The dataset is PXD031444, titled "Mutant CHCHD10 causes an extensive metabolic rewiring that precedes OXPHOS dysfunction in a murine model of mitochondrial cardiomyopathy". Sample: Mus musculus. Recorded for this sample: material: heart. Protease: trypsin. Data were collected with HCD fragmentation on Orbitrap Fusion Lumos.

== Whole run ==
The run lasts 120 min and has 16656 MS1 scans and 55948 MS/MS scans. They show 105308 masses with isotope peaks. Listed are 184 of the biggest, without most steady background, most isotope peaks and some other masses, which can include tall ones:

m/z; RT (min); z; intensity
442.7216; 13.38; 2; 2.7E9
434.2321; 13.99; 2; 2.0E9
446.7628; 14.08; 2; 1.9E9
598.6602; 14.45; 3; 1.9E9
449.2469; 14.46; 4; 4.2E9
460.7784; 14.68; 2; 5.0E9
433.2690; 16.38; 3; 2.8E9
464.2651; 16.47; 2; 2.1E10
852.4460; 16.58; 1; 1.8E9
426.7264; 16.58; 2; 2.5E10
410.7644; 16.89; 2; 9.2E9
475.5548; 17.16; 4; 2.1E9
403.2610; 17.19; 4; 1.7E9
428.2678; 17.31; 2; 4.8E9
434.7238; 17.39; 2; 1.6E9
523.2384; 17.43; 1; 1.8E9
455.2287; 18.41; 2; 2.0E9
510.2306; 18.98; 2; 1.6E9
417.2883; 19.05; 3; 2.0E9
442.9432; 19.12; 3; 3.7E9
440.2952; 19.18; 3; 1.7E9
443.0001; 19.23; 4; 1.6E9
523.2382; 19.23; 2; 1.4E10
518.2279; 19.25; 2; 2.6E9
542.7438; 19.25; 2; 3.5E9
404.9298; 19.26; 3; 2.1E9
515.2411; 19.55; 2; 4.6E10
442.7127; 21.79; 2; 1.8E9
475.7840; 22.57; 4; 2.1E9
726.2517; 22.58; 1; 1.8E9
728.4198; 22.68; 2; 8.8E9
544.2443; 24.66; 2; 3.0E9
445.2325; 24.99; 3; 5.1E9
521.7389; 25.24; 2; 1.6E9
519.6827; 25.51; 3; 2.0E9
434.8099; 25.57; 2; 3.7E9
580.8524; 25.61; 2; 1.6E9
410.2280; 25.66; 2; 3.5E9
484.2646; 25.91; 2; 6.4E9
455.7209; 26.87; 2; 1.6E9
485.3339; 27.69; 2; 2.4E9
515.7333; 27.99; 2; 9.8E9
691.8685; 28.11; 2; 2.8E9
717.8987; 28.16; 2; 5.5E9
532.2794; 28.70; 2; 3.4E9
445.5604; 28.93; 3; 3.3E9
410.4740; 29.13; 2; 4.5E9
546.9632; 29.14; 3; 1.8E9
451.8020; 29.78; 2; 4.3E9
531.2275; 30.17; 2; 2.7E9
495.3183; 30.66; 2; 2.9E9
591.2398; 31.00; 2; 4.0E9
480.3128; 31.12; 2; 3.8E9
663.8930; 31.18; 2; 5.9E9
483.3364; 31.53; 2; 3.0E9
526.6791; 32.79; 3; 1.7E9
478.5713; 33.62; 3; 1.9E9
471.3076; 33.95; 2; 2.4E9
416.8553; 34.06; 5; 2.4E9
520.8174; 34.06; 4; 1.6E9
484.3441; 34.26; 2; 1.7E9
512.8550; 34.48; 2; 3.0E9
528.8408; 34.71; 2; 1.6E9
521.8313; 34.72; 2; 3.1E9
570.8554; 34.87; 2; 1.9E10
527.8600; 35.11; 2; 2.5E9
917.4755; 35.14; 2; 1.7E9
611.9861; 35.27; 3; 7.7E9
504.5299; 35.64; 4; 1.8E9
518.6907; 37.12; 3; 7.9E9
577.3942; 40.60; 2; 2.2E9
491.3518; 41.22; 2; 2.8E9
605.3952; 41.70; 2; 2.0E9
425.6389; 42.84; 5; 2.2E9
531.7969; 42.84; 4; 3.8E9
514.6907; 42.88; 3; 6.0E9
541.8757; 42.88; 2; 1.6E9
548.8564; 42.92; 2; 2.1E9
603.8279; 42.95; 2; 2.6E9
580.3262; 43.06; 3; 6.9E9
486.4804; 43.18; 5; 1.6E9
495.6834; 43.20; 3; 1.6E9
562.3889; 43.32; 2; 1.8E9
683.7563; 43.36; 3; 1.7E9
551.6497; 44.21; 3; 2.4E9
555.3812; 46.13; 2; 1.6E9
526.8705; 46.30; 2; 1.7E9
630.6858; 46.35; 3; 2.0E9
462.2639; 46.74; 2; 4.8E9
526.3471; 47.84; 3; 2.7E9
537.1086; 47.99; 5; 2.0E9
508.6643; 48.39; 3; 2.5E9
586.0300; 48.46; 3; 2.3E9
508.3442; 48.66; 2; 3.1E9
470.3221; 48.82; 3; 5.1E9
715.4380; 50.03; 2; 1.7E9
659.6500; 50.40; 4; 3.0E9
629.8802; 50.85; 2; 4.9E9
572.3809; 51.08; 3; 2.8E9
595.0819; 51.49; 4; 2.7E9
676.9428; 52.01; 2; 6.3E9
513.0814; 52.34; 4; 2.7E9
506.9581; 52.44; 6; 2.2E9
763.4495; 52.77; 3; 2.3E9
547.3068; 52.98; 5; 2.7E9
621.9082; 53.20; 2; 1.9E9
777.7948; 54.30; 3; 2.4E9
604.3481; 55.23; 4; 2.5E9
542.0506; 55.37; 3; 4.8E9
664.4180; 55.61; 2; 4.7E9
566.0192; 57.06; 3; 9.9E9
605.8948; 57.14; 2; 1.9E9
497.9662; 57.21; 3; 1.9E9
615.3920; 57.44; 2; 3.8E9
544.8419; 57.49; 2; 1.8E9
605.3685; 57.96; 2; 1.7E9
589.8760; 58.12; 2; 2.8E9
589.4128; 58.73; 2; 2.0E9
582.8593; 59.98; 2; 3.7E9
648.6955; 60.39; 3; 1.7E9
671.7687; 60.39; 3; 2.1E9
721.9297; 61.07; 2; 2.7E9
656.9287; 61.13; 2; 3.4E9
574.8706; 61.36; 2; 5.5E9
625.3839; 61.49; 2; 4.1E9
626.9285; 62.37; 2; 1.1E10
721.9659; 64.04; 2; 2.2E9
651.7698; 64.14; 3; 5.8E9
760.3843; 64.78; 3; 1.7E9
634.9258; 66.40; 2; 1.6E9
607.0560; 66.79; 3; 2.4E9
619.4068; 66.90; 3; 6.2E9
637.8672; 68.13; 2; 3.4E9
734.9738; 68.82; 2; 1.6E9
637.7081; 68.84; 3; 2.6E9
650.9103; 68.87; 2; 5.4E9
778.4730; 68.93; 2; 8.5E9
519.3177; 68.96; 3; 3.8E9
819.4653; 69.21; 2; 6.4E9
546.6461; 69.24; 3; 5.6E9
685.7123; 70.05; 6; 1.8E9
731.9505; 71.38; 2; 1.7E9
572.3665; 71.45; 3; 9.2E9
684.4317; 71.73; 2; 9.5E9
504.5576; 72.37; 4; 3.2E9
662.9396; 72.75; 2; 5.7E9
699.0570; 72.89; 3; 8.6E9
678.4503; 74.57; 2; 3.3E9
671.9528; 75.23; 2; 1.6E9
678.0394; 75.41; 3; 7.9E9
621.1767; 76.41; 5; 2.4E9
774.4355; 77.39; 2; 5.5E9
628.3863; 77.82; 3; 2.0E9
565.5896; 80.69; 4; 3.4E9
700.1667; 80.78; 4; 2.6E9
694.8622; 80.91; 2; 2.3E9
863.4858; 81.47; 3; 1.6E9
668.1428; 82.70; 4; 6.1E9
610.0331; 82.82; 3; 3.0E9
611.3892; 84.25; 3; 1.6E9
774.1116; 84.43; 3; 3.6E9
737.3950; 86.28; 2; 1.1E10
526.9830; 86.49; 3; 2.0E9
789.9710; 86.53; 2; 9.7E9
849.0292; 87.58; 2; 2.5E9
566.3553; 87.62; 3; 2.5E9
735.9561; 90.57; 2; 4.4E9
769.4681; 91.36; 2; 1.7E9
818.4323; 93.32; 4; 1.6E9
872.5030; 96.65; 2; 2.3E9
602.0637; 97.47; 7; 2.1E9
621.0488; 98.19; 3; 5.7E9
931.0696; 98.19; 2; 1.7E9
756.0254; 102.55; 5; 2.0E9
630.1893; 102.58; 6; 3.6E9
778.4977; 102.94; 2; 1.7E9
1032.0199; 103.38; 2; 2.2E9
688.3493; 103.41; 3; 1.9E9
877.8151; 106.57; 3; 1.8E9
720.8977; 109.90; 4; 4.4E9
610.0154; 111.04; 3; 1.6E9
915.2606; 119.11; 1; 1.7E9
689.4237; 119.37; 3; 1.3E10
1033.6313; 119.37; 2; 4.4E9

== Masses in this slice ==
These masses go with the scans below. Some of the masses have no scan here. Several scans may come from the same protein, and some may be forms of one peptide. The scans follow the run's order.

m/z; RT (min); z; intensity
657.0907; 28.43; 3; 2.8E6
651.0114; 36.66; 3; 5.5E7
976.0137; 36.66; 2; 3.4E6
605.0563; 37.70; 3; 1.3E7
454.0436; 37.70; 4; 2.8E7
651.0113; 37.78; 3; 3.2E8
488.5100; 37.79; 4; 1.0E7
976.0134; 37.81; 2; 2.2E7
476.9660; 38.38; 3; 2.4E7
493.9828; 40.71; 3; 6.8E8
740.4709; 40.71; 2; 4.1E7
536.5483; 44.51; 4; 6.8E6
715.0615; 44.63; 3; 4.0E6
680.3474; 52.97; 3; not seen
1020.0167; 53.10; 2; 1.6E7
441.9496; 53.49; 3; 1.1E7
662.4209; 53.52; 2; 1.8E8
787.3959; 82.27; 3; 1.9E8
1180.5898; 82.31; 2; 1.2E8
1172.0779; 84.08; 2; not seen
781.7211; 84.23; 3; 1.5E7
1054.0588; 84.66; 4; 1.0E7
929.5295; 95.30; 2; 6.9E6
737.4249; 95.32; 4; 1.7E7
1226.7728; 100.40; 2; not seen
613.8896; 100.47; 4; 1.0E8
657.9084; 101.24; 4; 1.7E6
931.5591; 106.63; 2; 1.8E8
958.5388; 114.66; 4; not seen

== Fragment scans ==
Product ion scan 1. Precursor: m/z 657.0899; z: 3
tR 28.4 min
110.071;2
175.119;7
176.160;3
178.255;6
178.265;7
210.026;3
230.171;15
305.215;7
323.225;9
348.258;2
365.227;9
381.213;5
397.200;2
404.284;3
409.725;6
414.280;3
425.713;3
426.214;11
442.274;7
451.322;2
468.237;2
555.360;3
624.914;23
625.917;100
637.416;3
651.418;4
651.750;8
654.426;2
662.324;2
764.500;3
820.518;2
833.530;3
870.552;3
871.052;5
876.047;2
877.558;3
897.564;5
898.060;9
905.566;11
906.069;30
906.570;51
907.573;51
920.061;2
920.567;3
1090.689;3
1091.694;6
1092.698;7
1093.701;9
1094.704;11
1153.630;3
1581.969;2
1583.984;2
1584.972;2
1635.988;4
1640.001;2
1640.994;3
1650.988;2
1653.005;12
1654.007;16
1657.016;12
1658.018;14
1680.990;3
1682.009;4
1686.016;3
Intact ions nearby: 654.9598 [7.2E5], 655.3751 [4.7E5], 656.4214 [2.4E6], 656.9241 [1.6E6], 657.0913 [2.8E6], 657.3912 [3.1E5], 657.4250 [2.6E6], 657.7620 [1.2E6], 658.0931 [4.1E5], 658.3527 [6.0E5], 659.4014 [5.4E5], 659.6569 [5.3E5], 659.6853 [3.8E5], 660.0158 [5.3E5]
Fragment ions: 110.071 (Imm-H); 175.119 (y1+); 305.215 (tag ion); 414.280 (a1+); 442.274 (b1+); 555.360 (b2+); 651.418 (parent-NH3+++); 651.750 (parent-NH3+++ isotope); 654.426 (b3+); 764.500 (y7++)
Suggested sequence: (tmtpro)-HIVK(tmtpro)EFK(tmtpro)R
Assignment confidence: strong, 90%
Close rivals: none in contention
Source protein: Stress-70 protein, mitochondrial (Hspa9, P38647)

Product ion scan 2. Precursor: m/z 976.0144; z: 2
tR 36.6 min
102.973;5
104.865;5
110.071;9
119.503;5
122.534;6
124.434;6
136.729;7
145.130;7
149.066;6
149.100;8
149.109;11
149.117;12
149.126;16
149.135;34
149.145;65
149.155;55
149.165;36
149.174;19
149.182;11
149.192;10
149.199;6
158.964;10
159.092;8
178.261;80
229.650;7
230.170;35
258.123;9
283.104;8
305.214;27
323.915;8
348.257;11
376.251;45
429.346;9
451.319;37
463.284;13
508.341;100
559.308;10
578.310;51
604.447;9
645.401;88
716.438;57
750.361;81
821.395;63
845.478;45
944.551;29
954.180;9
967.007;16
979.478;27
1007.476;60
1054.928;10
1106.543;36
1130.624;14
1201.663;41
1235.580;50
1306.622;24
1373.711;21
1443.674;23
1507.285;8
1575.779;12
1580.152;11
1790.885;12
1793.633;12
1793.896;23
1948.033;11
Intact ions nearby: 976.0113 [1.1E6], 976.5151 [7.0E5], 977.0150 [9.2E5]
Fragment ions: 110.071 (Imm-H); 159.092 (Imm-W); 258.123 (int. AW); 305.214 (tag ion); 348.257 (a1+); 376.251 (b1+); 451.319 (y1+); 463.284 (b2+); 508.341 (y2+); 578.310 (b3+); 645.401 (y3+); 716.438 (y4+); 750.361 (b5+); 821.395 (b6+); 845.478 (y5+); 944.551 (y6+); 967.007 (parent-H2O++); 979.478 (a7+); 1007.476 (b7+); 1106.543 (b8+); 1130.624 (y7+); 1201.663 (y8+); 1235.580 (b9+); 1306.622 (b10+); 1373.711 (y10+); 1443.674 (b11+); 1575.779 (y12+)
Suggested sequence: (tmtpro)-ASN(deam)GDAWVEAHGK(tmtpro)
Assignment confidence: very strong, 99%
Close rivals: none in contention
Source protein: Stress-70 protein, mitochondrial (Hspa9, P38647)

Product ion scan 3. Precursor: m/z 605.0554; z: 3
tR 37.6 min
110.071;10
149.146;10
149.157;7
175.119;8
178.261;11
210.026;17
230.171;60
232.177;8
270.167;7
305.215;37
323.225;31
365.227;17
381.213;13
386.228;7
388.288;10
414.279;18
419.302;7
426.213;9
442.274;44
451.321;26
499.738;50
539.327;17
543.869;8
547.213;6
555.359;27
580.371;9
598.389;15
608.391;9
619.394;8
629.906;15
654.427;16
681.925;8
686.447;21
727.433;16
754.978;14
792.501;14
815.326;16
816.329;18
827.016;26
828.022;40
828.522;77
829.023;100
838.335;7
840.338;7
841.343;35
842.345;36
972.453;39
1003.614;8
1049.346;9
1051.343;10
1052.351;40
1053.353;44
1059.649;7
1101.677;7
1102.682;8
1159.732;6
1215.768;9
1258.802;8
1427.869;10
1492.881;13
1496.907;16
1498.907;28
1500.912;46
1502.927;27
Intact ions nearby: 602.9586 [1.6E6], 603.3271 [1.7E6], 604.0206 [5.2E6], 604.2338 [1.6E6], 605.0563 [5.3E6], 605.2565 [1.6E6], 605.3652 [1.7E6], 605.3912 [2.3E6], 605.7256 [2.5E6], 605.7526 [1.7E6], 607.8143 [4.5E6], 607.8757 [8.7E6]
Against scan 1, the neutral mass is about 156.10 Da lighter. Shared peaks include scan 1's b1+, b2+ and b3+. Shifted by that mass, divided by the ion's charge: that scan's y7++ to 686.447 (y6++ here).
Fragment ions: 110.071 (Imm-H); 305.215 (tag ion); 414.279 (a1+); 442.274 (b1+); 451.321 (y1+); 543.869 (b4++); 555.359 (b2+); 580.371 (y4++); 598.389 (y2+); 608.391 (b5++); 629.906 (y5++); 654.427 (b3+); 681.925 (b6++); 686.447 (y6++); 727.433 (y3+); 1159.732 (y4+); 1215.768 (b5+); 1258.802 (y5+)
Suggested sequence: (tmtpro)-HIVK(tmtpro)EFK(tmtpro)
Assignment confidence: very strong, 99%
Close rivals: none in contention
Source protein: Stress-70 protein, mitochondrial (Hspa9, P38647)

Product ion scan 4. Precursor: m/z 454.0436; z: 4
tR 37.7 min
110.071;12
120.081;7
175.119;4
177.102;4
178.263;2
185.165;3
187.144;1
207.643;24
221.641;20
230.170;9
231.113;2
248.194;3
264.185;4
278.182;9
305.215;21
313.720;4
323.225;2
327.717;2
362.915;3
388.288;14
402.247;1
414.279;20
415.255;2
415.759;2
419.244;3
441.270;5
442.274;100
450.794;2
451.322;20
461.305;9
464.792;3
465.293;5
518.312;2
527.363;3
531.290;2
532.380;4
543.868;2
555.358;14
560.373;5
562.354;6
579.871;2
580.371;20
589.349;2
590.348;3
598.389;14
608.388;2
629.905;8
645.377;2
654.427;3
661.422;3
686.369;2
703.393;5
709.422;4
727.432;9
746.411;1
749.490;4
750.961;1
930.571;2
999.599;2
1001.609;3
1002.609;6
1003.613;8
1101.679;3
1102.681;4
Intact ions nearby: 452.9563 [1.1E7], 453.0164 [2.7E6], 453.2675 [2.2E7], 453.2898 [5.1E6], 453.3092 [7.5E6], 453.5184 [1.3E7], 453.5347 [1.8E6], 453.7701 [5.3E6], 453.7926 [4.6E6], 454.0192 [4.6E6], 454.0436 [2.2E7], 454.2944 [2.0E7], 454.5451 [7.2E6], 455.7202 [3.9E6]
The same neutral mass as scan 3, in a different charge state and at about the same time. Recurring here: that scan's b3+, b4++, b5++, y1+, y2+, y3+, y4++ and y5++.
Fragment ions: 110.071 (Imm-H); 120.081 (Imm-F); 221.641 (b1++); 278.182 (b2++); 305.215 (tag ion); 327.717 (b3++); 362.915 (b4+++); 414.279 (a1+); 442.274 (b1+); 451.322 (y1+); 527.363 (a2+); 532.380 (int. VK(tmtpro)); 543.868 (b4++); 555.358 (b2+); 562.354 (int. K(tmtpro)E); 580.371 (y4++); 598.389 (y2+); 608.388 (b5++); 629.905 (y5++); 654.427 (b3+); 661.422 (int. VK(tmtpro)E); 709.422 (y3-H2O+); 727.432 (y3+)
Suggested sequence: (tmtpro)-HIVK(tmtpro)EFK(tmtpro)
Assignment confidence: very strong, 99%
Close rivals: none in contention
Source protein: Stress-70 protein, mitochondrial (Hspa9, P38647)

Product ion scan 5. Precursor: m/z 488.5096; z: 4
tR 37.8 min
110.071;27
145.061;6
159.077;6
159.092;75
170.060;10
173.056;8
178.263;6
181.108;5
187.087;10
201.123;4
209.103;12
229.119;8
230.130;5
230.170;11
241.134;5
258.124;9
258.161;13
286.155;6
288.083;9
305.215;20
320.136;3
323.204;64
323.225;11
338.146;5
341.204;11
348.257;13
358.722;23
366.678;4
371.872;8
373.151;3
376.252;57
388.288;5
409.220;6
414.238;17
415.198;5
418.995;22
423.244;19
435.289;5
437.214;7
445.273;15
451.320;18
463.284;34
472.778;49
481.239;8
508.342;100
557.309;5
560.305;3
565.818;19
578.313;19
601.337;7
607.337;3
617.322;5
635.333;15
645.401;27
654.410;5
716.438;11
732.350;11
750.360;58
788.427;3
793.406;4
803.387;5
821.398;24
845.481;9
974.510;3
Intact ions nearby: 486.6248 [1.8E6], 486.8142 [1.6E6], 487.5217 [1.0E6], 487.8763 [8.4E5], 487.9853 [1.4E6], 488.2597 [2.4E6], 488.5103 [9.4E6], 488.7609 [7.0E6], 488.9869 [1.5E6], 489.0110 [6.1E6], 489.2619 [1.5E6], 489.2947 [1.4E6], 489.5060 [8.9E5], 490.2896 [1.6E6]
Same neutral mass as scan 2, in a different charge state. The peaks in common include that scan's b3+, b5+, b6+, y1+, y2+, y3+, y4+ and y5+.
Fragment ions: 110.071 (Imm-H); 145.061 (int. N(deam)G-CO); 159.092 (Imm-W); 173.056 (int. N(deam)G); 181.108 (int. AH-CO); 201.123 (int. VE-CO); 209.103 (int. AH); 229.119 (int. VE); 230.130 (int. AW-CO); 258.124 (int. AW); 258.161 (int. WV-CO); 286.155 (int. WV); 288.083 (int. N(deam)GD); 305.215 (tag ion); 320.136 (int. EAH-H2O); 323.204 (y3++); 338.146 (int. EAH); 348.257 (a1+); 358.722 (y4++); 373.151 (int. DAW); 376.252 (b1+); 414.238 (y5-H2O++); 415.198 (int. WVE); 423.244 (y5++); 435.289 (a2+); 437.214 (int. VEAH); 445.273 (b2-H2O+); 451.320 (y1+); 463.284 (b2+); 472.778 (y6++); 508.342 (y2+); 557.309 (y7-NH3++); 560.305 (b3-H2O+); 565.818 (y7++); 578.313 (b3+); 601.337 (y8++); 607.337 (a4+); 617.322 (b4-H2O+); 635.333 (b4+); 645.401 (y3+); 716.438 (y4+); 732.350 (b5-H2O+); 750.360 (b5+); 793.406 (a6+); 803.387 (b6-H2O+); 821.398 (b6+); 845.481 (y5+)
Suggested sequence: (tmtpro)-ASN(deam)GDAWVEAHGK(tmtpro)
Assignment confidence: very strong, 99%
Close rivals: none in contention
Source protein: Stress-70 protein, mitochondrial (Hspa9, P38647)

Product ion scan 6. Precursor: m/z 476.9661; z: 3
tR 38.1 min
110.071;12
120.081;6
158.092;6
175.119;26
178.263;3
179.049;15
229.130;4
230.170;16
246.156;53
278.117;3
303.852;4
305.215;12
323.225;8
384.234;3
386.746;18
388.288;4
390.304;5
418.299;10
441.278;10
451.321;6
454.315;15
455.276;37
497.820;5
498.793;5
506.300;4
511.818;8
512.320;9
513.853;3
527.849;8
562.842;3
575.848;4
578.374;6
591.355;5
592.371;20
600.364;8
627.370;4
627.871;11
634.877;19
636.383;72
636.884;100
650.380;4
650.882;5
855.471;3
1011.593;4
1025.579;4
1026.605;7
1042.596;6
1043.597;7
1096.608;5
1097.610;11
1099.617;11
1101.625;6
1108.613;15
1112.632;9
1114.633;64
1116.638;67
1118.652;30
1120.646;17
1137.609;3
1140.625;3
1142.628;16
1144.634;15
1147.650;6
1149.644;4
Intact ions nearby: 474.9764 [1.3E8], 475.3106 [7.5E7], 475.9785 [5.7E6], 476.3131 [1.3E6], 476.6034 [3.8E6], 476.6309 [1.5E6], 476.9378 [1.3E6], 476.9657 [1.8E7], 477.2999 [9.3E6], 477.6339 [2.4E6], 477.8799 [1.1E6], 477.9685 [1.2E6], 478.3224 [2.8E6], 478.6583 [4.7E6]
Fragment ions: 120.081 (Imm-F); 158.092 (y1-NH3+); 175.119 (y1+); 229.130 (y2-NH3+); 246.156 (y2+); 305.215 (tag ion); 390.304 (a1+); 418.299 (b1+); 454.315 (b3++); 506.300 (y6++); 527.849 (b4++); 592.371 (b5++); 1011.593 (y6+)
Suggested sequence: (tmtpro)-IGK(tmtpro)FEAR
Assignment confidence: very strong, 99%
Close rivals: none in contention
Source protein: Eukaryotic translation initiation factor 3 subunit I (Eif3i, Q9QZD9)

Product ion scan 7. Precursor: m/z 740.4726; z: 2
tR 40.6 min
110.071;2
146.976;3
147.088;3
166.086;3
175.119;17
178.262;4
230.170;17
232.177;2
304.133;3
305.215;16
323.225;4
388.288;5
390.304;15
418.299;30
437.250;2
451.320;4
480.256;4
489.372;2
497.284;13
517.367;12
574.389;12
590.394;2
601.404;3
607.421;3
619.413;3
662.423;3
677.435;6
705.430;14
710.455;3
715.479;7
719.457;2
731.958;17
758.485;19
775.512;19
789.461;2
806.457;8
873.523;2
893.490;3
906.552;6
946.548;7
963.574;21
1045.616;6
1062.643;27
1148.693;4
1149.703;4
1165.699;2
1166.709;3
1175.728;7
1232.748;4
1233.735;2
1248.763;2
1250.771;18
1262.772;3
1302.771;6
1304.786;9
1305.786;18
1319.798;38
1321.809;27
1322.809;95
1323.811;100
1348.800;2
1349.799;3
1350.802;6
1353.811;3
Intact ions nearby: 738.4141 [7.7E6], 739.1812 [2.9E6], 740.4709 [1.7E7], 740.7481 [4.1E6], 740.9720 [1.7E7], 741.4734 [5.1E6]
Fragment ions: 175.119 (y1+); 305.215 (tag ion); 390.304 (a1+); 418.299 (b1+); 489.372 (a2+); 517.367 (b2+); 574.389 (b3+); 590.394 (y2-NH3+); 601.404 (int. PAK(tmtpro)); 607.421 (y2+); 677.435 (a4+); 705.430 (b4+); 731.958 (parent-NH3++); 758.485 (y4-NH3+); 775.512 (y4+); 873.523 (b6+); 906.552 (y5+); 946.548 (y6-NH3+); 963.574 (y6+); 1045.616 (y7-NH3+); 1062.643 (y7+)
Suggested sequence: (tmtpro)-LVGMPAK(tmtpro)R
Assignment confidence: very strong, 99%
Close rivals: none in contention
Source protein: Stress-70 protein, mitochondrial (Hspa9, P38647)

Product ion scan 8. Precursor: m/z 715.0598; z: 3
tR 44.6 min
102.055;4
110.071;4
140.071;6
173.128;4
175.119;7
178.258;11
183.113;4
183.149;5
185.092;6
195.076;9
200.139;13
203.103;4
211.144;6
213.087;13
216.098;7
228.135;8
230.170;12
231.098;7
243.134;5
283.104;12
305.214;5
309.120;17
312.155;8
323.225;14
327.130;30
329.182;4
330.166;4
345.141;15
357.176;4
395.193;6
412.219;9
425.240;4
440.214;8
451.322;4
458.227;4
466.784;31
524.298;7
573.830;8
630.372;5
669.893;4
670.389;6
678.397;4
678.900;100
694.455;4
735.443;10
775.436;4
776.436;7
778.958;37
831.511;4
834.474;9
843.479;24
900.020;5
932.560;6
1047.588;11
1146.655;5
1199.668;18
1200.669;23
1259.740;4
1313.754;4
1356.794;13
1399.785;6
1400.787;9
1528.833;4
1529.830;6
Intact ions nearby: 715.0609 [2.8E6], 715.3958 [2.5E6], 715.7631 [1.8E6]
Fragment ions: 102.055 (a1+); 110.071 (Imm-H); 175.119 (y1+); 183.149 (int. LP-CO); 200.139 (int. NL-CO); 203.103 (a2+); 211.144 (int. LP); 213.087 (b2-H2O+); 216.098 (int. TN); 228.135 (int. NL); 231.098 (b2+); 243.134 (int. LE); 305.214 (tag ion); 312.155 (int. LES-H2O); 327.130 (b3-H2O+); 329.182 (int. TNL); 330.166 (int. LES); 345.141 (b3+); 357.176 (int. NLE); 425.240 (int. PLVD); 440.214 (b4-H2O+); 458.227 (b4+); 466.784 (y5++); 524.298 (y6++); 573.830 (y7++); 630.372 (y8++); 669.893 (y9-H2O++); 670.389 (y9-NH3++); 678.900 (y9++); 694.455 (y3+); 735.443 (y10++); 778.958 (y11++); 831.511 (y4+); 834.474 (y12-H2O++); 843.479 (y12++); 900.020 (y13++); 932.560 (y5+); 1047.588 (y6+); 1146.655 (y7+); 1259.740 (y8+); 1356.794 (y9+)
Suggested sequence: ETNLESLPLVDTHSK(tmtpro)R
Assignment confidence: very strong, 99%
Close rivals: none in contention
Source protein: Vimentin (Vim, P20152)

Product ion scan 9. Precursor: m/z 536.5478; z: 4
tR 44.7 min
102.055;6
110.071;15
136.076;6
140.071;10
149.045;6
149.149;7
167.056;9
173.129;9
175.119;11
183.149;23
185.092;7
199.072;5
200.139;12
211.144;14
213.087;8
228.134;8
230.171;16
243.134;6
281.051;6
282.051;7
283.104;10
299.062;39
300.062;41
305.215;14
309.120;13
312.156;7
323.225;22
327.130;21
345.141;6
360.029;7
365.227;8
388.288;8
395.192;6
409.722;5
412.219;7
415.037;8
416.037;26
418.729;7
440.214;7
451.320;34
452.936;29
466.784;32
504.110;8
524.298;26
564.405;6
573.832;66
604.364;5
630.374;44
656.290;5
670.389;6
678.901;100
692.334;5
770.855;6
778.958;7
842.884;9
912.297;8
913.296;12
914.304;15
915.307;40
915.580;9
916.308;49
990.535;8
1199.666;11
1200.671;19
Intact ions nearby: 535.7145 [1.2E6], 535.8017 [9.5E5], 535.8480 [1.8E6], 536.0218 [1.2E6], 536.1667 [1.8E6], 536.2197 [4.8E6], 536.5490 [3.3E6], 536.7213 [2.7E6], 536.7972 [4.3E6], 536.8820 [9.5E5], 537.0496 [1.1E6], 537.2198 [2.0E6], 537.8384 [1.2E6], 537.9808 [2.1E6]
The same neutral mass as scan 8, at another charge and at about the same time. Shared peaks include that scan's b3+, y1+, y5++, y6++, y7++, y8++, y9++ and y11++.
Fragment ions: 102.055 (a1+); 110.071 (Imm-H); 175.119 (y1+); 213.087 (b2-H2O+); 305.215 (tag ion); 327.130 (b3-H2O+); 345.141 (b3+); 440.214 (b4-H2O+); 452.936 (y9+++); 466.784 (y5++); 524.298 (y6++); 573.832 (y7++); 630.374 (y8++); 656.290 (b6-H2O+); 670.389 (y9-NH3++); 678.901 (y9++); 778.958 (y11++)
Suggested sequence: ETNLESLPLVDTHSK(tmtpro)R
Assignment confidence: very strong, 99%
Close rivals: none in contention
Source protein: Vimentin (Vim, P20152)

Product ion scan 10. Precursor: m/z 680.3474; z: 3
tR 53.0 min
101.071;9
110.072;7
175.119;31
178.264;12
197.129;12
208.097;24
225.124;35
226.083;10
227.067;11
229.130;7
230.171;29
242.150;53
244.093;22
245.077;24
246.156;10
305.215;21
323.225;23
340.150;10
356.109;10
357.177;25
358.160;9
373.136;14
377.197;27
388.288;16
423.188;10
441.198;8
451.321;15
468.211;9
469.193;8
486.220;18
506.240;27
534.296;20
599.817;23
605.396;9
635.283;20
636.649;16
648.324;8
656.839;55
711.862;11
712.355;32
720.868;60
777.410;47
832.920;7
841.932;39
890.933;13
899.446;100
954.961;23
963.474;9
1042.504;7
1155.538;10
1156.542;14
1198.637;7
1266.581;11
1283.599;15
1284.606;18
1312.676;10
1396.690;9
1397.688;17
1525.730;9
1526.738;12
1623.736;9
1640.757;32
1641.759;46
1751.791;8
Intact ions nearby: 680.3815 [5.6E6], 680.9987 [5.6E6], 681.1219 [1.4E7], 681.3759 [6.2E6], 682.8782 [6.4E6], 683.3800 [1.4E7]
Fragment ions: 101.071 (Imm-Q); 175.119 (y1+); 225.124 (b2-NH3+); 227.067 (int. DE-H2O); 229.130 (y2-NH3+); 242.150 (b2+); 244.093 (int. QD); 245.077 (int. DE); 246.156 (y2+); 305.215 (tag ion); 340.150 (b3-NH3+); 357.177 (b3+); 358.160 (int. DEI); 373.136 (int. QDE); 377.197 (y3+); 468.211 (b4-H2O+); 469.193 (b4-NH3+); 486.220 (b4+); 506.240 (y4+); 534.296 (y6++); 599.817 (y7++); 635.283 (y5+); 648.324 (y8-NH3++); 656.839 (y8++); 711.862 (y9-H2O++); 712.355 (y9-NH3++); 720.868 (y9++); 777.410 (y10++); 832.920 (y11-H2O++); 841.932 (y11++); 890.933 (y12-NH3++); 899.446 (y12++); 954.961 (y13-NH3++); 963.474 (y13++); 1198.637 (y7+); 1312.676 (y8+)
Suggested sequence: LQDEIQNMK(tmtpro)EEMAR
Assignment confidence: very strong, 99%
Close rivals: none in contention
Source protein: Vimentin (Vim, P20152)

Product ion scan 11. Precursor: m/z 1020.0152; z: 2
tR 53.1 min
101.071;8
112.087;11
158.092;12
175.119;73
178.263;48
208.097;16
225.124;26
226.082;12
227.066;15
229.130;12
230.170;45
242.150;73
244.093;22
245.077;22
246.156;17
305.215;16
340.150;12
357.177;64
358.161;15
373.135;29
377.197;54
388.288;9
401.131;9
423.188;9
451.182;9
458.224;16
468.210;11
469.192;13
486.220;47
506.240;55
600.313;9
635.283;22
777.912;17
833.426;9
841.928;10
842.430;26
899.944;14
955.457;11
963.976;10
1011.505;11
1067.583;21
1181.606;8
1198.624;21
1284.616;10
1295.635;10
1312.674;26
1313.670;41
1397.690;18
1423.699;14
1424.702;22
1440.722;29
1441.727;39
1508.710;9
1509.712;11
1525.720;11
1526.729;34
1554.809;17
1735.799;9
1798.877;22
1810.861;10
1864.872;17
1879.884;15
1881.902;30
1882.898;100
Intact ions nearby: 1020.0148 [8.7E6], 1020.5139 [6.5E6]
The same neutral mass as scan 10, in a different charge state and at about the same time. Recurring here: scan 10's y1+, y2+, y3+, y4+, y5+, y7+, y8+ and y11++.
Fragment ions: 101.071 (Imm-Q); 112.087 (Imm-R-NH3); 158.092 (y1-NH3+); 175.119 (y1+); 225.124 (b2-NH3+); 227.066 (int. DE-H2O); 229.130 (y2-NH3+); 242.150 (b2+); 244.093 (int. QD); 245.077 (int. DE); 246.156 (y2+); 305.215 (tag ion); 340.150 (b3-NH3+); 357.177 (b3+); 358.161 (int. DEI); 373.135 (int. QDE); 377.197 (y3+); 458.224 (a4+); 468.210 (b4-H2O+); 469.192 (b4-NH3+); 486.220 (b4+); 506.240 (y4+); 635.283 (y5+); 841.928 (y11++); 1011.505 (parent-NH3++); 1067.583 (y6+); 1181.606 (y7-NH3+); 1198.624 (y7+); 1295.635 (y8-NH3+); 1312.674 (y8+); 1313.670 (y8+ isotope); 1423.699 (y9-NH3+); 1424.702 (y9-NH3+ isotope); 1440.722 (y9+); 1441.727 (y9+ isotope)
Suggested sequence: LQDEIQNMK(tmtpro)EEMAR
Assignment confidence: very strong, 99%
Close rivals: none in contention
Source protein: Vimentin (Vim, P20152)

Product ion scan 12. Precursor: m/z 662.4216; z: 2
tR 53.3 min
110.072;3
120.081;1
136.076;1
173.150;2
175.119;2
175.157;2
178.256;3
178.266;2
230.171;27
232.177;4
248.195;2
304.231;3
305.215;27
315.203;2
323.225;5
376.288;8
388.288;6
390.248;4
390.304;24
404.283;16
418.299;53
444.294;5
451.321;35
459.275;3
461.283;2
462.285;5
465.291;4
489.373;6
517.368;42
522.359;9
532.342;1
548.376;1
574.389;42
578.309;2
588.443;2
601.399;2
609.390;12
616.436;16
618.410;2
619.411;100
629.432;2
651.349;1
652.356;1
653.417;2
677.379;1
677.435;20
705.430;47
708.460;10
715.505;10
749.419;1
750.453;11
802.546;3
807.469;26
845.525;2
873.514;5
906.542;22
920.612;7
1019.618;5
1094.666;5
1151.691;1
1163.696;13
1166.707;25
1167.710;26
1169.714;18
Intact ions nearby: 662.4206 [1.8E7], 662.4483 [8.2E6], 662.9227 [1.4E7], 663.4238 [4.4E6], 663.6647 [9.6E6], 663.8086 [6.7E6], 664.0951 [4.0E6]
Compared with scan 7, this peptide measures about 156.10 Da lighter. The peaks in common include scan 7's b1+, b2+, b3+, b4+ and b6+. Shifted by that mass: that scan's y2+ to 451.321 (y1+ here), y4+ to 619.411 (y3+ here), y5+ to 750.453 (y4+ here), y6+ to 807.469 (y5+ here), y7+ to 906.542 (y6+ here).
Fragment ions: 305.215 (tag ion); 390.304 (a1+); 418.299 (b1+); 451.321 (y1+); 489.373 (a2+); 517.368 (b2+); 522.359 (y2+); 574.389 (b3+); 601.399 (y3-H2O+); 619.411 (y3+); 653.417 (parent-H2O++); 677.435 (a4+); 705.430 (b4+); 750.453 (y4+); 807.469 (y5+); 845.525 (a6+); 873.514 (b6+); 906.542 (y6+)
Suggested sequence: (tmtpro)-LVGMPAK(tmtpro)
Assignment confidence: very strong, 99%
Close rivals: none in contention
Source protein: Stress-70 protein, mitochondrial (Hspa9, P38647)

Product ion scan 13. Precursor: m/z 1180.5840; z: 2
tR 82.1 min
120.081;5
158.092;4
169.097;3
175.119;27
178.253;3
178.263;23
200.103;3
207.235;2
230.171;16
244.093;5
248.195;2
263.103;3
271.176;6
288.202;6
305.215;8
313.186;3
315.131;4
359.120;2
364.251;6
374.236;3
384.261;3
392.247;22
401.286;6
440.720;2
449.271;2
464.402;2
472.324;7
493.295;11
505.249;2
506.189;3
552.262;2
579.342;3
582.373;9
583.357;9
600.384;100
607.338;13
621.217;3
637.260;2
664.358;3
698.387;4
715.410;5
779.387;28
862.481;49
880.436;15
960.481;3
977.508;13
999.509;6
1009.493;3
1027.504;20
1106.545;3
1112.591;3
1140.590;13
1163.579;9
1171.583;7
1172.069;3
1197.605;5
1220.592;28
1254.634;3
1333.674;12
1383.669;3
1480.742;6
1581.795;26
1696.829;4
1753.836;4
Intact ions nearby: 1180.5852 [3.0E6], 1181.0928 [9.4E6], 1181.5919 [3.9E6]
Fragment ions: 120.081 (Imm-F); 158.092 (y1-NH3+); 175.119 (y1+); 200.103 (int. QA); 244.093 (int. DQ); 263.103 (int. DF); 271.176 (y2-NH3+); 288.202 (y2+); 305.215 (tag ion); 313.186 (int. QAL); 315.131 (int. DQA); 359.120 (int. GGED); 364.251 (a1+); 384.261 (y3-NH3+); 392.247 (b1+); 401.286 (y3+); 472.324 (y4+); 493.295 (b2+); 506.189 (int. DFDQ); 579.342 (a3+); 583.357 (y5-NH3+); 600.384 (y5+); 607.338 (b3+); 664.358 (b4+); 698.387 (y6-NH3+); 715.410 (y6+); 779.387 (b5+); 862.481 (y7+); 880.436 (b6+); 960.481 (y8-NH3+); 977.508 (y8+); 999.509 (a7+); 1009.493 (b7-H2O+); 1027.504 (b7+); 1106.545 (y9+); 1112.591 (a8+); 1140.590 (b8+); 1163.579 (y10+); 1171.583 (parent-H2O++); 1172.069 (parent-NH3++); 1197.605 (b9+); 1220.592 (y11+); 1254.634 (b10+); 1333.674 (y12+); 1383.669 (b11+); 1480.742 (y13+); 1581.795 (y14+); 1696.829 (y15+); 1753.836 (y16+)
Suggested sequence: (tmtpro)-STNGDTFLGGEDFDQALLR
Assignment confidence: strong, 90%
Close rivals: none in contention
Source protein: Stress-70 protein, mitochondrial (Hspa9, P38647)

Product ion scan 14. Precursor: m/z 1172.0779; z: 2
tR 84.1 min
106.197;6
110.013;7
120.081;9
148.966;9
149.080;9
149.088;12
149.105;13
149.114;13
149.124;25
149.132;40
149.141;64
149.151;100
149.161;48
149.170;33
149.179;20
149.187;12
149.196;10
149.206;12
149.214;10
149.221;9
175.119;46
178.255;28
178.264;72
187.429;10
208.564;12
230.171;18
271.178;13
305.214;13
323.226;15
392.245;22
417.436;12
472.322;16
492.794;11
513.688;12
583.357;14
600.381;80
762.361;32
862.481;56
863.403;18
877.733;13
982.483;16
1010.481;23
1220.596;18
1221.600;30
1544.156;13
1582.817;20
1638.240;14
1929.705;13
Compared with scan 13, the neutral mass is about 17.01 Da lighter. The peaks in common include that scan's b1+, y1+, y4+, y5+, y7+ and y11+. Moved by the same mass: scan 13's b5+ to 762.361, b7+ to 1010.481.
Fragment ions: 120.081 (Imm-F); 175.119 (y1+); 271.178 (y2-NH3+); 305.214 (tag ion); 392.245 (b1+); 472.322 (y4+); 583.357 (y5-NH3+); 600.381 (y5+); 762.361 (b5+); 862.481 (y7+); 863.403 (b6+); 982.483 (a7+); 1010.481 (b7+); 1220.596 (y11+)
Suggested sequence: (tmtpro)-STN(-nh3)GDTFLGGEDFDQALLR
Assignment confidence: moderate, 70%
Close rivals: none in contention
Source protein: Stress-70 protein, mitochondrial (Hspa9, P38647), if the peptide is right

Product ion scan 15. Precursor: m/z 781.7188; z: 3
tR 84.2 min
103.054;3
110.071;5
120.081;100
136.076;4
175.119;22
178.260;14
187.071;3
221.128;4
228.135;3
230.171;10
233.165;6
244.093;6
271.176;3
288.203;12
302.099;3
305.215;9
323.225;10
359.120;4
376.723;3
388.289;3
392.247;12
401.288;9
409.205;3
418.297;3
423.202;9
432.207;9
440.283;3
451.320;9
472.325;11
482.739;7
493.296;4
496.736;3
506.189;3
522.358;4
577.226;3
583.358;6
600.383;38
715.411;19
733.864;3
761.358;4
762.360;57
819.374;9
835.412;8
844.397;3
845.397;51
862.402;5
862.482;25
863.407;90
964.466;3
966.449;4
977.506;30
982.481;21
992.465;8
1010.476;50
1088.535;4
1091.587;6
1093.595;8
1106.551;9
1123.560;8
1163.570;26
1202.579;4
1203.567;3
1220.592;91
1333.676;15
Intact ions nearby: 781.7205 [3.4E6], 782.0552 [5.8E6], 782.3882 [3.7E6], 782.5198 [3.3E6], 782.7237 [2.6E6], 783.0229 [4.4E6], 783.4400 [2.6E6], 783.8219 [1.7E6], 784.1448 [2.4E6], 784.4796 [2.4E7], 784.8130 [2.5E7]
Compared with scan 13, the neutral mass is about 17.02 Da lighter. Shared peaks include scan 13's y5+, y6+, y7+, y8+, y9+, y10+, y11+ and y12+. Shifted by that mass: scan 13's b5+ to 762.360, b6+ to 863.407, b7+ to 1010.476, b8+ to 1123.560.
Fragment ions: 120.081 (Imm-F); 175.119 (y1+); 187.071 (int. GE); 228.135 (int. LGG); 244.093 (int. DQ); 271.176 (y2-NH3+); 288.203 (y2+); 302.099 (int. GED); 305.215 (tag ion); 359.120 (int. GGED); 392.247 (b1+); 401.288 (y3+); 472.325 (y4+); 493.296 (b2+); 506.189 (int. DFDQ); 583.358 (y5-NH3+); 600.383 (y5+); 715.411 (y6+); 762.360 (b5+); 835.412 (a6+); 845.397 (b6-H2O+); 862.482 (y7+); 863.407 (b6+); 977.506 (y8+); 982.481 (a7+); 992.465 (b7-H2O+); 1010.476 (b7+); 1088.535 (y9-H2O+); 1106.551 (y9+); 1123.560 (b8+); 1163.570 (y10+); 1202.579 (y11-H2O+); 1203.567 (y11-NH3+); 1220.592 (y11+); 1333.676 (y12+)
Suggested sequence: (tmtpro)-STN(-nh3)GDTFLGGEDFDQALLR
Assignment confidence: moderate, 70%
Close rivals: none in contention
Source protein: Stress-70 protein, mitochondrial (Hspa9, P38647), if the peptide is right

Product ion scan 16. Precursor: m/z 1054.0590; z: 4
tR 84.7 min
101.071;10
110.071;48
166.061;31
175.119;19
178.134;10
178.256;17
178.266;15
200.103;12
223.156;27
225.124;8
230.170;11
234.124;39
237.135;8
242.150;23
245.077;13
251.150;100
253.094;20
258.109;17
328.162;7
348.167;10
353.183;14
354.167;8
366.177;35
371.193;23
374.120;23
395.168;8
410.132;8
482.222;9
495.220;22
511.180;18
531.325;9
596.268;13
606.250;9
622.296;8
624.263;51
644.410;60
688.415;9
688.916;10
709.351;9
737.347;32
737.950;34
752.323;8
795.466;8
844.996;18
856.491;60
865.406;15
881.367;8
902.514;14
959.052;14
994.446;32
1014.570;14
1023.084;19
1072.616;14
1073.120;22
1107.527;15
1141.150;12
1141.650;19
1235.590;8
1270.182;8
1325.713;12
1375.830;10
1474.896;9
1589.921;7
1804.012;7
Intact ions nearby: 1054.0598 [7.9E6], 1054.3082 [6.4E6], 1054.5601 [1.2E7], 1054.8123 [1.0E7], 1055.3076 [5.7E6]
Fragment ions: 101.071 (Imm-Q); 110.071 (Imm-H); 175.119 (y1+); 200.103 (int. QA); 223.156 (a2+); 237.135 (int. HV); 242.150 (int. IQ); 245.077 (int. DE); 251.150 (b2+); 253.094 (int. HD); 258.109 (int. QE); 328.162 (int. QAQ); 348.167 (b3-H2O+); 353.183 (int. EIQ-H2O); 366.177 (b3+); 371.193 (int. EIQ); 374.120 (int. DEE); 395.168 (int. EQH); 495.220 (b4+); 511.180 (int. HDEE); 531.325 (y5+); 596.268 (a5+); 606.250 (b5-H2O+); 624.263 (b5+); 644.410 (y6+); 688.415 (y10++); 688.916 (y10++ isotope); 709.351 (a6+); 737.347 (b6+); 737.950 (y11++); 795.466 (y12++); 844.996 (y13++); 856.491 (y8+); 865.406 (b7+); 902.514 (y14++); 959.052 (y15++); 994.446 (b8+); 1014.570 (y16-NH3++); 1023.084 (y16++); 1072.616 (y17++); 1073.120 (y17++ isotope); 1107.527 (b9+); 1141.150 (y18++); 1141.650 (y18++ isotope); 1235.590 (b10+); 1375.830 (y10+); 1474.896 (y11+); 1589.921 (y12+); 1804.012 (y14+)
Suggested sequence: LHDEEIQELQAQIQEQHVQIDVDVSK(tmtpro)PDLTAALR
Assignment confidence: very strong, 99%
Close rivals: none in contention
Source protein: Vimentin (Vim, P20152)

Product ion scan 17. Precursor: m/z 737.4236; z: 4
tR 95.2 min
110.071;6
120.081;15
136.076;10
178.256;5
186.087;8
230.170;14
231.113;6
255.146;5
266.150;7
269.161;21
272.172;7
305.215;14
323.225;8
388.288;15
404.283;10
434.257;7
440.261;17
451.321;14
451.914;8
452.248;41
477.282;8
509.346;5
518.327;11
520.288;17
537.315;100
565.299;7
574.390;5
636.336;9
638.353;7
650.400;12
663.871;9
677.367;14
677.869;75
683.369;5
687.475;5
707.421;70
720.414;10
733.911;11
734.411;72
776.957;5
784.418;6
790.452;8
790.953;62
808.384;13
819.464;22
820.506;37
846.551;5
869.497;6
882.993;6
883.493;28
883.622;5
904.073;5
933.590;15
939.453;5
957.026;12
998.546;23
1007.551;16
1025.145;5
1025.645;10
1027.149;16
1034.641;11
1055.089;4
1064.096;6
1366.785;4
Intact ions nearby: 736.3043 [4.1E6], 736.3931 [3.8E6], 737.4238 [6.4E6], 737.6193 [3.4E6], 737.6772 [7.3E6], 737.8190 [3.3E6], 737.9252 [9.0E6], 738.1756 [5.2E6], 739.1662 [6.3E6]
Fragment ions: 120.081 (Imm-F); 186.087 (int. GQ); 255.146 (y2-NH3+); 266.150 (int. PPA); 269.161 (y5++); 272.172 (y2+); 305.215 (tag ion); 434.257 (b1+); 440.261 (y4+); 520.288 (y5-NH3+); 537.315 (y5+); 565.299 (b2+); 636.336 (b3+); 650.400 (y6+); 677.869 (b7++); 707.421 (y7+); 734.411 (b8++); 790.953 (b9++); 808.384 (b5+); 819.464 (b10++); 820.506 (y8+); 883.493 (b11++); 933.590 (y9+); 957.026 (b12++); 998.546 (b13-H2O++); 1007.551 (b13++); 1034.641 (y10+); 1055.089 (b14-H2O++); 1064.096 (b14++); 1366.785 (y13+)
Suggested sequence: (tmtpro)-EMAGDNK(tmtpro)LLGQFTLIGIPPAPR
Assignment confidence: very strong, 99%
Close rivals: none in contention
Source protein: Stress-70 protein, mitochondrial (Hspa9, P38647)

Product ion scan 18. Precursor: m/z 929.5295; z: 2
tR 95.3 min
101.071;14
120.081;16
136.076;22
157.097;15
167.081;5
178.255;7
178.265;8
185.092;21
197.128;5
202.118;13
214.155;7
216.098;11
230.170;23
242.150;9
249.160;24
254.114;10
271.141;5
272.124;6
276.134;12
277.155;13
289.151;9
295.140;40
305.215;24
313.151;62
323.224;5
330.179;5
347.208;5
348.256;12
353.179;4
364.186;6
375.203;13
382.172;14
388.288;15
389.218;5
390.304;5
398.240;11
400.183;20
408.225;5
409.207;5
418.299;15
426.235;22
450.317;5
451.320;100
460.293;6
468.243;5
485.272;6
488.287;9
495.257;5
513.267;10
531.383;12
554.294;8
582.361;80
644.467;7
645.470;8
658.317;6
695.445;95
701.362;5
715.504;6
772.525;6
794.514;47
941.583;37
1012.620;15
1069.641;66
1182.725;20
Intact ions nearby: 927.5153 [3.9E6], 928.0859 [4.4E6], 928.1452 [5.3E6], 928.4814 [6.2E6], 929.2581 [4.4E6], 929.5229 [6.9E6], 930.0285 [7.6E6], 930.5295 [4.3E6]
Fragment ions: 101.071 (Imm-Q); 120.081 (Imm-F); 136.076 (Imm-Y); 157.097 (int. SP-CO); 167.081 (int. SP-H2O); 185.092 (int. SP); 214.155 (int. QI-CO); 216.098 (int. SQ); 242.150 (int. QI); 249.160 (a2+); 254.114 (int. SPS-H2O); 272.124 (int. SPS); 276.134 (int. GAF); 277.155 (b2+); 295.140 (int. PSQ-H2O); 305.215 (tag ion); 313.151 (int. PSQ); 364.186 (b3+); 375.203 (int. GAFV); 389.218 (int. IGAF); 400.183 (int. SPSQ); 426.235 (int. PSQI); 451.320 (y1+); 554.294 (int. PSQIGA); 582.361 (y2+); 658.317 (b6-H2O+); 695.445 (y3+); 794.514 (y4+); 941.583 (y5+); 1012.620 (y6+); 1069.641 (y7+); 1182.725 (y8+)
Suggested sequence: LYSPSQIGAFVLMK(tmtpro)
Assignment confidence: very strong, 99%
Close rivals: none in contention
Source protein: Stress-70 protein, mitochondrial (Hspa9, P38647)

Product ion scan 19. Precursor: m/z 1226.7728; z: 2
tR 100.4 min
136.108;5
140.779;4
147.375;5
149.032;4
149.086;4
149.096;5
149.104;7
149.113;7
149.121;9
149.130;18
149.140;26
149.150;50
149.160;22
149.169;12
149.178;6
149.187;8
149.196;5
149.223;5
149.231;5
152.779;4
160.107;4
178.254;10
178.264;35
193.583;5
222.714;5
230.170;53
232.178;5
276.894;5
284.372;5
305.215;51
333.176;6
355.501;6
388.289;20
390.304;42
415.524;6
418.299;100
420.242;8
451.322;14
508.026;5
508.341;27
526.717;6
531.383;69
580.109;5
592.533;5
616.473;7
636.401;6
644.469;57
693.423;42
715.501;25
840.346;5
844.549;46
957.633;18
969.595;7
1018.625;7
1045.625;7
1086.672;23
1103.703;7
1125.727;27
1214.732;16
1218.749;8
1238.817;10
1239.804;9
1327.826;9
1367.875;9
Fragment ions: 305.215 (tag ion); 390.304 (a1+); 418.299 (b1+); 451.322 (y1+); 508.341 (y2+); 531.383 (b2+); 616.473 (a3+); 636.401 (y3+); 644.469 (b3+); 693.423 (y4+); 715.501 (b4+); 844.549 (b5+); 957.633 (b6+); 1086.672 (b7+); 1125.727 (y5+); 1214.732 (b8+); 1238.817 (y6+); 1327.826 (b9+)
Suggested sequence: (tmtpro)-ILLAELEQLK(tmtpro)GQGK(tmtpro)
Assignment confidence: very strong, 99%
Close rivals: none in contention
Source protein: Vimentin (Vim, P20152)

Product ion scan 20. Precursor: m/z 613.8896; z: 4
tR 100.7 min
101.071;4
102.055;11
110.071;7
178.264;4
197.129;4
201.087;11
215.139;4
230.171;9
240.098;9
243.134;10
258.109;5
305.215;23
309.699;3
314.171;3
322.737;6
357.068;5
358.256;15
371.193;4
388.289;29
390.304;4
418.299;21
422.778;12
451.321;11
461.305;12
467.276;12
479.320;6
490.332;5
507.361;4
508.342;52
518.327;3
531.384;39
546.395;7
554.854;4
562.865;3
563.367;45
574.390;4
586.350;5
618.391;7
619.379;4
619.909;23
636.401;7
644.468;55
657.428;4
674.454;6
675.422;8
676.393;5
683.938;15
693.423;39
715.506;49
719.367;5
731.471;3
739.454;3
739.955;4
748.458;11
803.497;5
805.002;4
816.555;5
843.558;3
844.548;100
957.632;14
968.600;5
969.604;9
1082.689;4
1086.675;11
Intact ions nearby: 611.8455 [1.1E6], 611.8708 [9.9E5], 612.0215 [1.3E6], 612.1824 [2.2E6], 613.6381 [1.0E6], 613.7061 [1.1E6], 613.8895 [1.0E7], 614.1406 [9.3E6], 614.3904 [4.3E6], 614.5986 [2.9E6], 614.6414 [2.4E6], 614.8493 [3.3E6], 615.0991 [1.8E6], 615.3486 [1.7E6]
The same neutral mass as scan 19, at another charge and at about the same time. The peaks in common include that scan's b4+, b5+, b6+, b7+, y1+, y2+, y3+ and y4+.
Fragment ions: 101.071 (Imm-Q); 102.055 (Imm-E); 201.087 (int. AE); 215.139 (int. EL-CO); 240.098 (int. EQ-H2O); 243.134 (int. EL); 258.109 (int. EQ); 305.215 (tag ion); 314.171 (int. LAE); 371.193 (int. LEQ); 390.304 (a1+); 418.299 (b1+); 451.321 (y1+); 490.332 (y2-H2O+); 508.342 (y2+); 531.384 (b2+); 546.395 (int. LK(tmtpro)); 554.854 (y5-NH3++); 563.367 (y5++); 618.391 (y3-H2O+); 619.379 (y3-NH3+); 619.909 (y6++); 636.401 (y3+); 644.468 (b3+); 674.454 (int. QLK(tmtpro)); 675.422 (y7-NH3++); 676.393 (y4-NH3+); 683.938 (y7++); 693.423 (y4+); 715.506 (b4+); 731.471 (int. QLK(tmtpro)G); 739.454 (y8-H2O++); 739.955 (y8-H2O++ isotope); 748.458 (y8++); 803.497 (int. EQLK(tmtpro)); 805.002 (y9++); 816.555 (a5+); 844.548 (b5+); 957.632 (b6+); 1086.675 (b7+)
Suggested sequence: (tmtpro)-ILLAELEQLK(tmtpro)GQGK(tmtpro)
Assignment confidence: very strong, 99%
Close rivals: none in contention
Source protein: Vimentin (Vim, P20152)

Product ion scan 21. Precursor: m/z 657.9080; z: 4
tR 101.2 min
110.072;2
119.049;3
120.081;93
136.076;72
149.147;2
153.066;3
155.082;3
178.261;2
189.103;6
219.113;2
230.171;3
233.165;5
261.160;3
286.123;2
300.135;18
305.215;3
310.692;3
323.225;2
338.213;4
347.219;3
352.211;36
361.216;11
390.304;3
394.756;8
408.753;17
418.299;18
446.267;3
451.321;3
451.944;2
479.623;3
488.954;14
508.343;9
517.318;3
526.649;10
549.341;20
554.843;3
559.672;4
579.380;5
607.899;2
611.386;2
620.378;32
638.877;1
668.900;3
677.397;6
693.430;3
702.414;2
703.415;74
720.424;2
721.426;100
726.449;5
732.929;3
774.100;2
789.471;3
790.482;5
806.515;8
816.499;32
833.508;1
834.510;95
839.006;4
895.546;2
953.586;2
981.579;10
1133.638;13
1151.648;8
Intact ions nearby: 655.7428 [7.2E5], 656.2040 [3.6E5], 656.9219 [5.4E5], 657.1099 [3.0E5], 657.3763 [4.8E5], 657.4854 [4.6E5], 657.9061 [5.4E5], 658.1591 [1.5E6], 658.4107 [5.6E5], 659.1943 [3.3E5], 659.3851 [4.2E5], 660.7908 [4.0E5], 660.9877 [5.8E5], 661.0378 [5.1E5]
Fragment ions: 110.072 (Imm-H); 120.081 (Imm-F); 305.215 (tag ion); 446.267 (b6+++); 451.321 (y1+); 488.954 (b7+++); 508.343 (y2+); 526.649 (b8+++); 554.843 (b4++); 559.672 (b9+++); 579.380 (y3+); 611.386 (b5++); 668.900 (b6++); 726.449 (y4+); 732.929 (b7++); 789.471 (b8++); 839.006 (b9++); 895.546 (b10++)
Suggested sequence: (tmtpro)-FK(tmtpro)SHIDQLVLIFAGK(tmtpro)
Assignment confidence: very strong, 99%
Close rivals: none in contention
Source protein: Ubiquilin-1 (Ubqln1, Q8R317)

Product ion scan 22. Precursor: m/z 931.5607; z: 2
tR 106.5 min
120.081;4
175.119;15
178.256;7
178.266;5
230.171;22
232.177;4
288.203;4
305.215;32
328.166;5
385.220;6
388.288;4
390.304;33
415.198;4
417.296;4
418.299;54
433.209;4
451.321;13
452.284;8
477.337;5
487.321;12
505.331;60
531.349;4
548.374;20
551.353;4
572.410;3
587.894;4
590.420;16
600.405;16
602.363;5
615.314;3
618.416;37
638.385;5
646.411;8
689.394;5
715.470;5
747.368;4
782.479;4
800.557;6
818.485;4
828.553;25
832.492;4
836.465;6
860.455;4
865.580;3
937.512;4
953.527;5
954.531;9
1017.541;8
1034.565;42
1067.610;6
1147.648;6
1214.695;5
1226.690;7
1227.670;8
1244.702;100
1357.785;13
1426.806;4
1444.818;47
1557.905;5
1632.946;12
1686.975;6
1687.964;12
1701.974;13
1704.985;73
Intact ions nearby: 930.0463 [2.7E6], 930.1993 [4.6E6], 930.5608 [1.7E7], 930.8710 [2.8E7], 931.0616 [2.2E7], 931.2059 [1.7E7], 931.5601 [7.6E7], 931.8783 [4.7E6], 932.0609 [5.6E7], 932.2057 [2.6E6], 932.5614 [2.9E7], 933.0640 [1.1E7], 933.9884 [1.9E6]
Fragment ions: 120.081 (Imm-F); 175.119 (y1+); 288.203 (y2+); 305.215 (tag ion); 385.220 (y3-NH3+); 390.304 (a1+); 418.299 (b1+); 433.209 (int. PTFS); 477.337 (a2+); 487.321 (b2-H2O+); 505.331 (b2+); 590.420 (a3+); 600.405 (b3-H2O+); 602.363 (y5+); 618.416 (b3+); 689.394 (y6+); 715.470 (b4+); 800.557 (a5+); 828.553 (b5+); 836.465 (y7+); 937.512 (y8+); 1017.541 (y9-NH3+); 1034.565 (y9+); 1147.648 (y10+); 1226.690 (y11-H2O+); 1227.670 (y11-NH3+); 1244.702 (y11+); 1357.785 (y12+); 1426.806 (y13-H2O+); 1444.818 (y13+)
Suggested sequence: (tmtpro)-ISLPLPTFSSLNLR
Assignment confidence: very strong, 99%
Close rivals: none in contention
Source protein: Vimentin (Vim, P20152)

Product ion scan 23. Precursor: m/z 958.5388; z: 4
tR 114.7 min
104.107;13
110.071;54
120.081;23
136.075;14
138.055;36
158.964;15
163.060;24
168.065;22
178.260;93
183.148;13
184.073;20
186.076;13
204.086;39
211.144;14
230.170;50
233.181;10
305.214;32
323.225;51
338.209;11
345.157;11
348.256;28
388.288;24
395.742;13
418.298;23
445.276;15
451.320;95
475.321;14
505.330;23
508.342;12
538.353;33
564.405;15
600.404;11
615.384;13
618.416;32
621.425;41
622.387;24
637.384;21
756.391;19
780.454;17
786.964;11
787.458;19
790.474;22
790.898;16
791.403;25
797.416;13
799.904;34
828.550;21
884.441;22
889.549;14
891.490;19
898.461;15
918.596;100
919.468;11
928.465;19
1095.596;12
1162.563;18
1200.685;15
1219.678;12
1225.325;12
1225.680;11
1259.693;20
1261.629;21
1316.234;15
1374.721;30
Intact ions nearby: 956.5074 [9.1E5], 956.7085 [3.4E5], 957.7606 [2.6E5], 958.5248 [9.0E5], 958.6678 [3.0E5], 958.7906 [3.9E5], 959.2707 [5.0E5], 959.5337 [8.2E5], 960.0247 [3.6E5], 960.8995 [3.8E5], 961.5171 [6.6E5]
Fragment ions: 110.071 (Imm-H); 120.081 (Imm-F); 305.214 (tag ion); 338.209 (y3++); 418.298 (b1+); 451.320 (y1+); 505.330 (b2+); 538.353 (y2+); 600.404 (b3-H2O+); 618.416 (b3+); 828.550 (b5+); 891.490 (y5+); 1200.685 (y8+); 1259.693 (b20++); 1316.234 (b21++)
Suggested sequence: (tmtpro)-ISLPLPTFSSLNLRETN(deam)LESLPLVDTHSK(tmtpro)
Assignment confidence: weak, 45%
Close rivals: (tmtpro)-ISLPLPTFSSLN(deam)LRETNLESLPLVDTHSK(tmtpro) [weak, 45%]
Source protein: Vimentin (Vim, P20152)

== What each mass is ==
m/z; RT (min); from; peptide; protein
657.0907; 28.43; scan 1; (tmtpro)-HIVK(tmtpro)EFK(tmtpro)R; Hspa9
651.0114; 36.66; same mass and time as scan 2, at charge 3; (tmtpro)-ASN(deam)GDAWVEAHGK(tmtpro); Hspa9
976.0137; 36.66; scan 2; (tmtpro)-ASN(deam)GDAWVEAHGK(tmtpro); Hspa9
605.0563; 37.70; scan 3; (tmtpro)-HIVK(tmtpro)EFK(tmtpro); Hspa9
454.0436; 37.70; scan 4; (tmtpro)-HIVK(tmtpro)EFK(tmtpro); Hspa9
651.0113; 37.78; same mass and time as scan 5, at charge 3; (tmtpro)-ASN(deam)GDAWVEAHGK(tmtpro); Hspa9
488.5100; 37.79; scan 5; (tmtpro)-ASN(deam)GDAWVEAHGK(tmtpro); Hspa9
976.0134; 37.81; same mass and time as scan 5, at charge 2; (tmtpro)-ASN(deam)GDAWVEAHGK(tmtpro); Hspa9
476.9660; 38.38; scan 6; (tmtpro)-IGK(tmtpro)FEAR; Eif3i
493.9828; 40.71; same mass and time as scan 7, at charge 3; (tmtpro)-LVGMPAK(tmtpro)R; Hspa9
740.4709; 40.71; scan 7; (tmtpro)-LVGMPAK(tmtpro)R; Hspa9
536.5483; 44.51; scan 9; ETNLESLPLVDTHSK(tmtpro)R; Vim
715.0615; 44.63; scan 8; ETNLESLPLVDTHSK(tmtpro)R; Vim
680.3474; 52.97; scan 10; LQDEIQNMK(tmtpro)EEMAR; Vim
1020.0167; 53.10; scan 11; LQDEIQNMK(tmtpro)EEMAR; Vim
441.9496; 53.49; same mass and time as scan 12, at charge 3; (tmtpro)-LVGMPAK(tmtpro); Hspa9
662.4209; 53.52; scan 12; (tmtpro)-LVGMPAK(tmtpro); Hspa9
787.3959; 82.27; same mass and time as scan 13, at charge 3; (tmtpro)-STNGDTFLGGEDFDQALLR; Hspa9
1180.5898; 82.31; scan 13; (tmtpro)-STNGDTFLGGEDFDQALLR; Hspa9
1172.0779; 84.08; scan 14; (tmtpro)-STN(-nh3)GDTFLGGEDFDQALLR (uncertain); Hspa9, if the peptide is right
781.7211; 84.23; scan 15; (tmtpro)-STN(-nh3)GDTFLGGEDFDQALLR (uncertain); Hspa9, if the peptide is right
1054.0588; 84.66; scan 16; LHDEEIQELQAQIQEQHVQIDVDVSK(tmtpro)PDLTAALR; Vim
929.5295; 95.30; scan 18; LYSPSQIGAFVLMK(tmtpro); Hspa9
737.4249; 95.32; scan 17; (tmtpro)-EMAGDNK(tmtpro)LLGQFTLIGIPPAPR; Hspa9
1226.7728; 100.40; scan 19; (tmtpro)-ILLAELEQLK(tmtpro)GQGK(tmtpro); Vim
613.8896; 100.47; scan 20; (tmtpro)-ILLAELEQLK(tmtpro)GQGK(tmtpro); Vim
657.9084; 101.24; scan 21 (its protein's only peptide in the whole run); (tmtpro)-FK(tmtpro)SHIDQLVLIFAGK(tmtpro); Ubqln1 (rests on one peptide)
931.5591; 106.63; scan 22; (tmtpro)-ISLPLPTFSSLNLR; Vim
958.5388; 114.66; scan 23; (tmtpro)-ISLPLPTFSSLNLRETN(deam)LESLPLVDTHSK(tmtpro) (uncertain); Vim

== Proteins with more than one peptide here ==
- Scans 1, 2, 3, 4, 5, 7, 12, 13, 17 and 18: 8 peptides of Stress-70 protein, mitochondrial (Hspa9, P38647). These scans cover residues 100-107, 147-173, 266-292 and 492-513 of its 679 residues. Scans 14 and 15 may belong here too.
- Scans 8, 9, 10, 11, 16, 19, 20, 22 and 23: 6 peptides of Vimentin (Vim, P20152). These scans cover residues 130-143, 237-270, 365-378 and 411-440 of its 466 residues.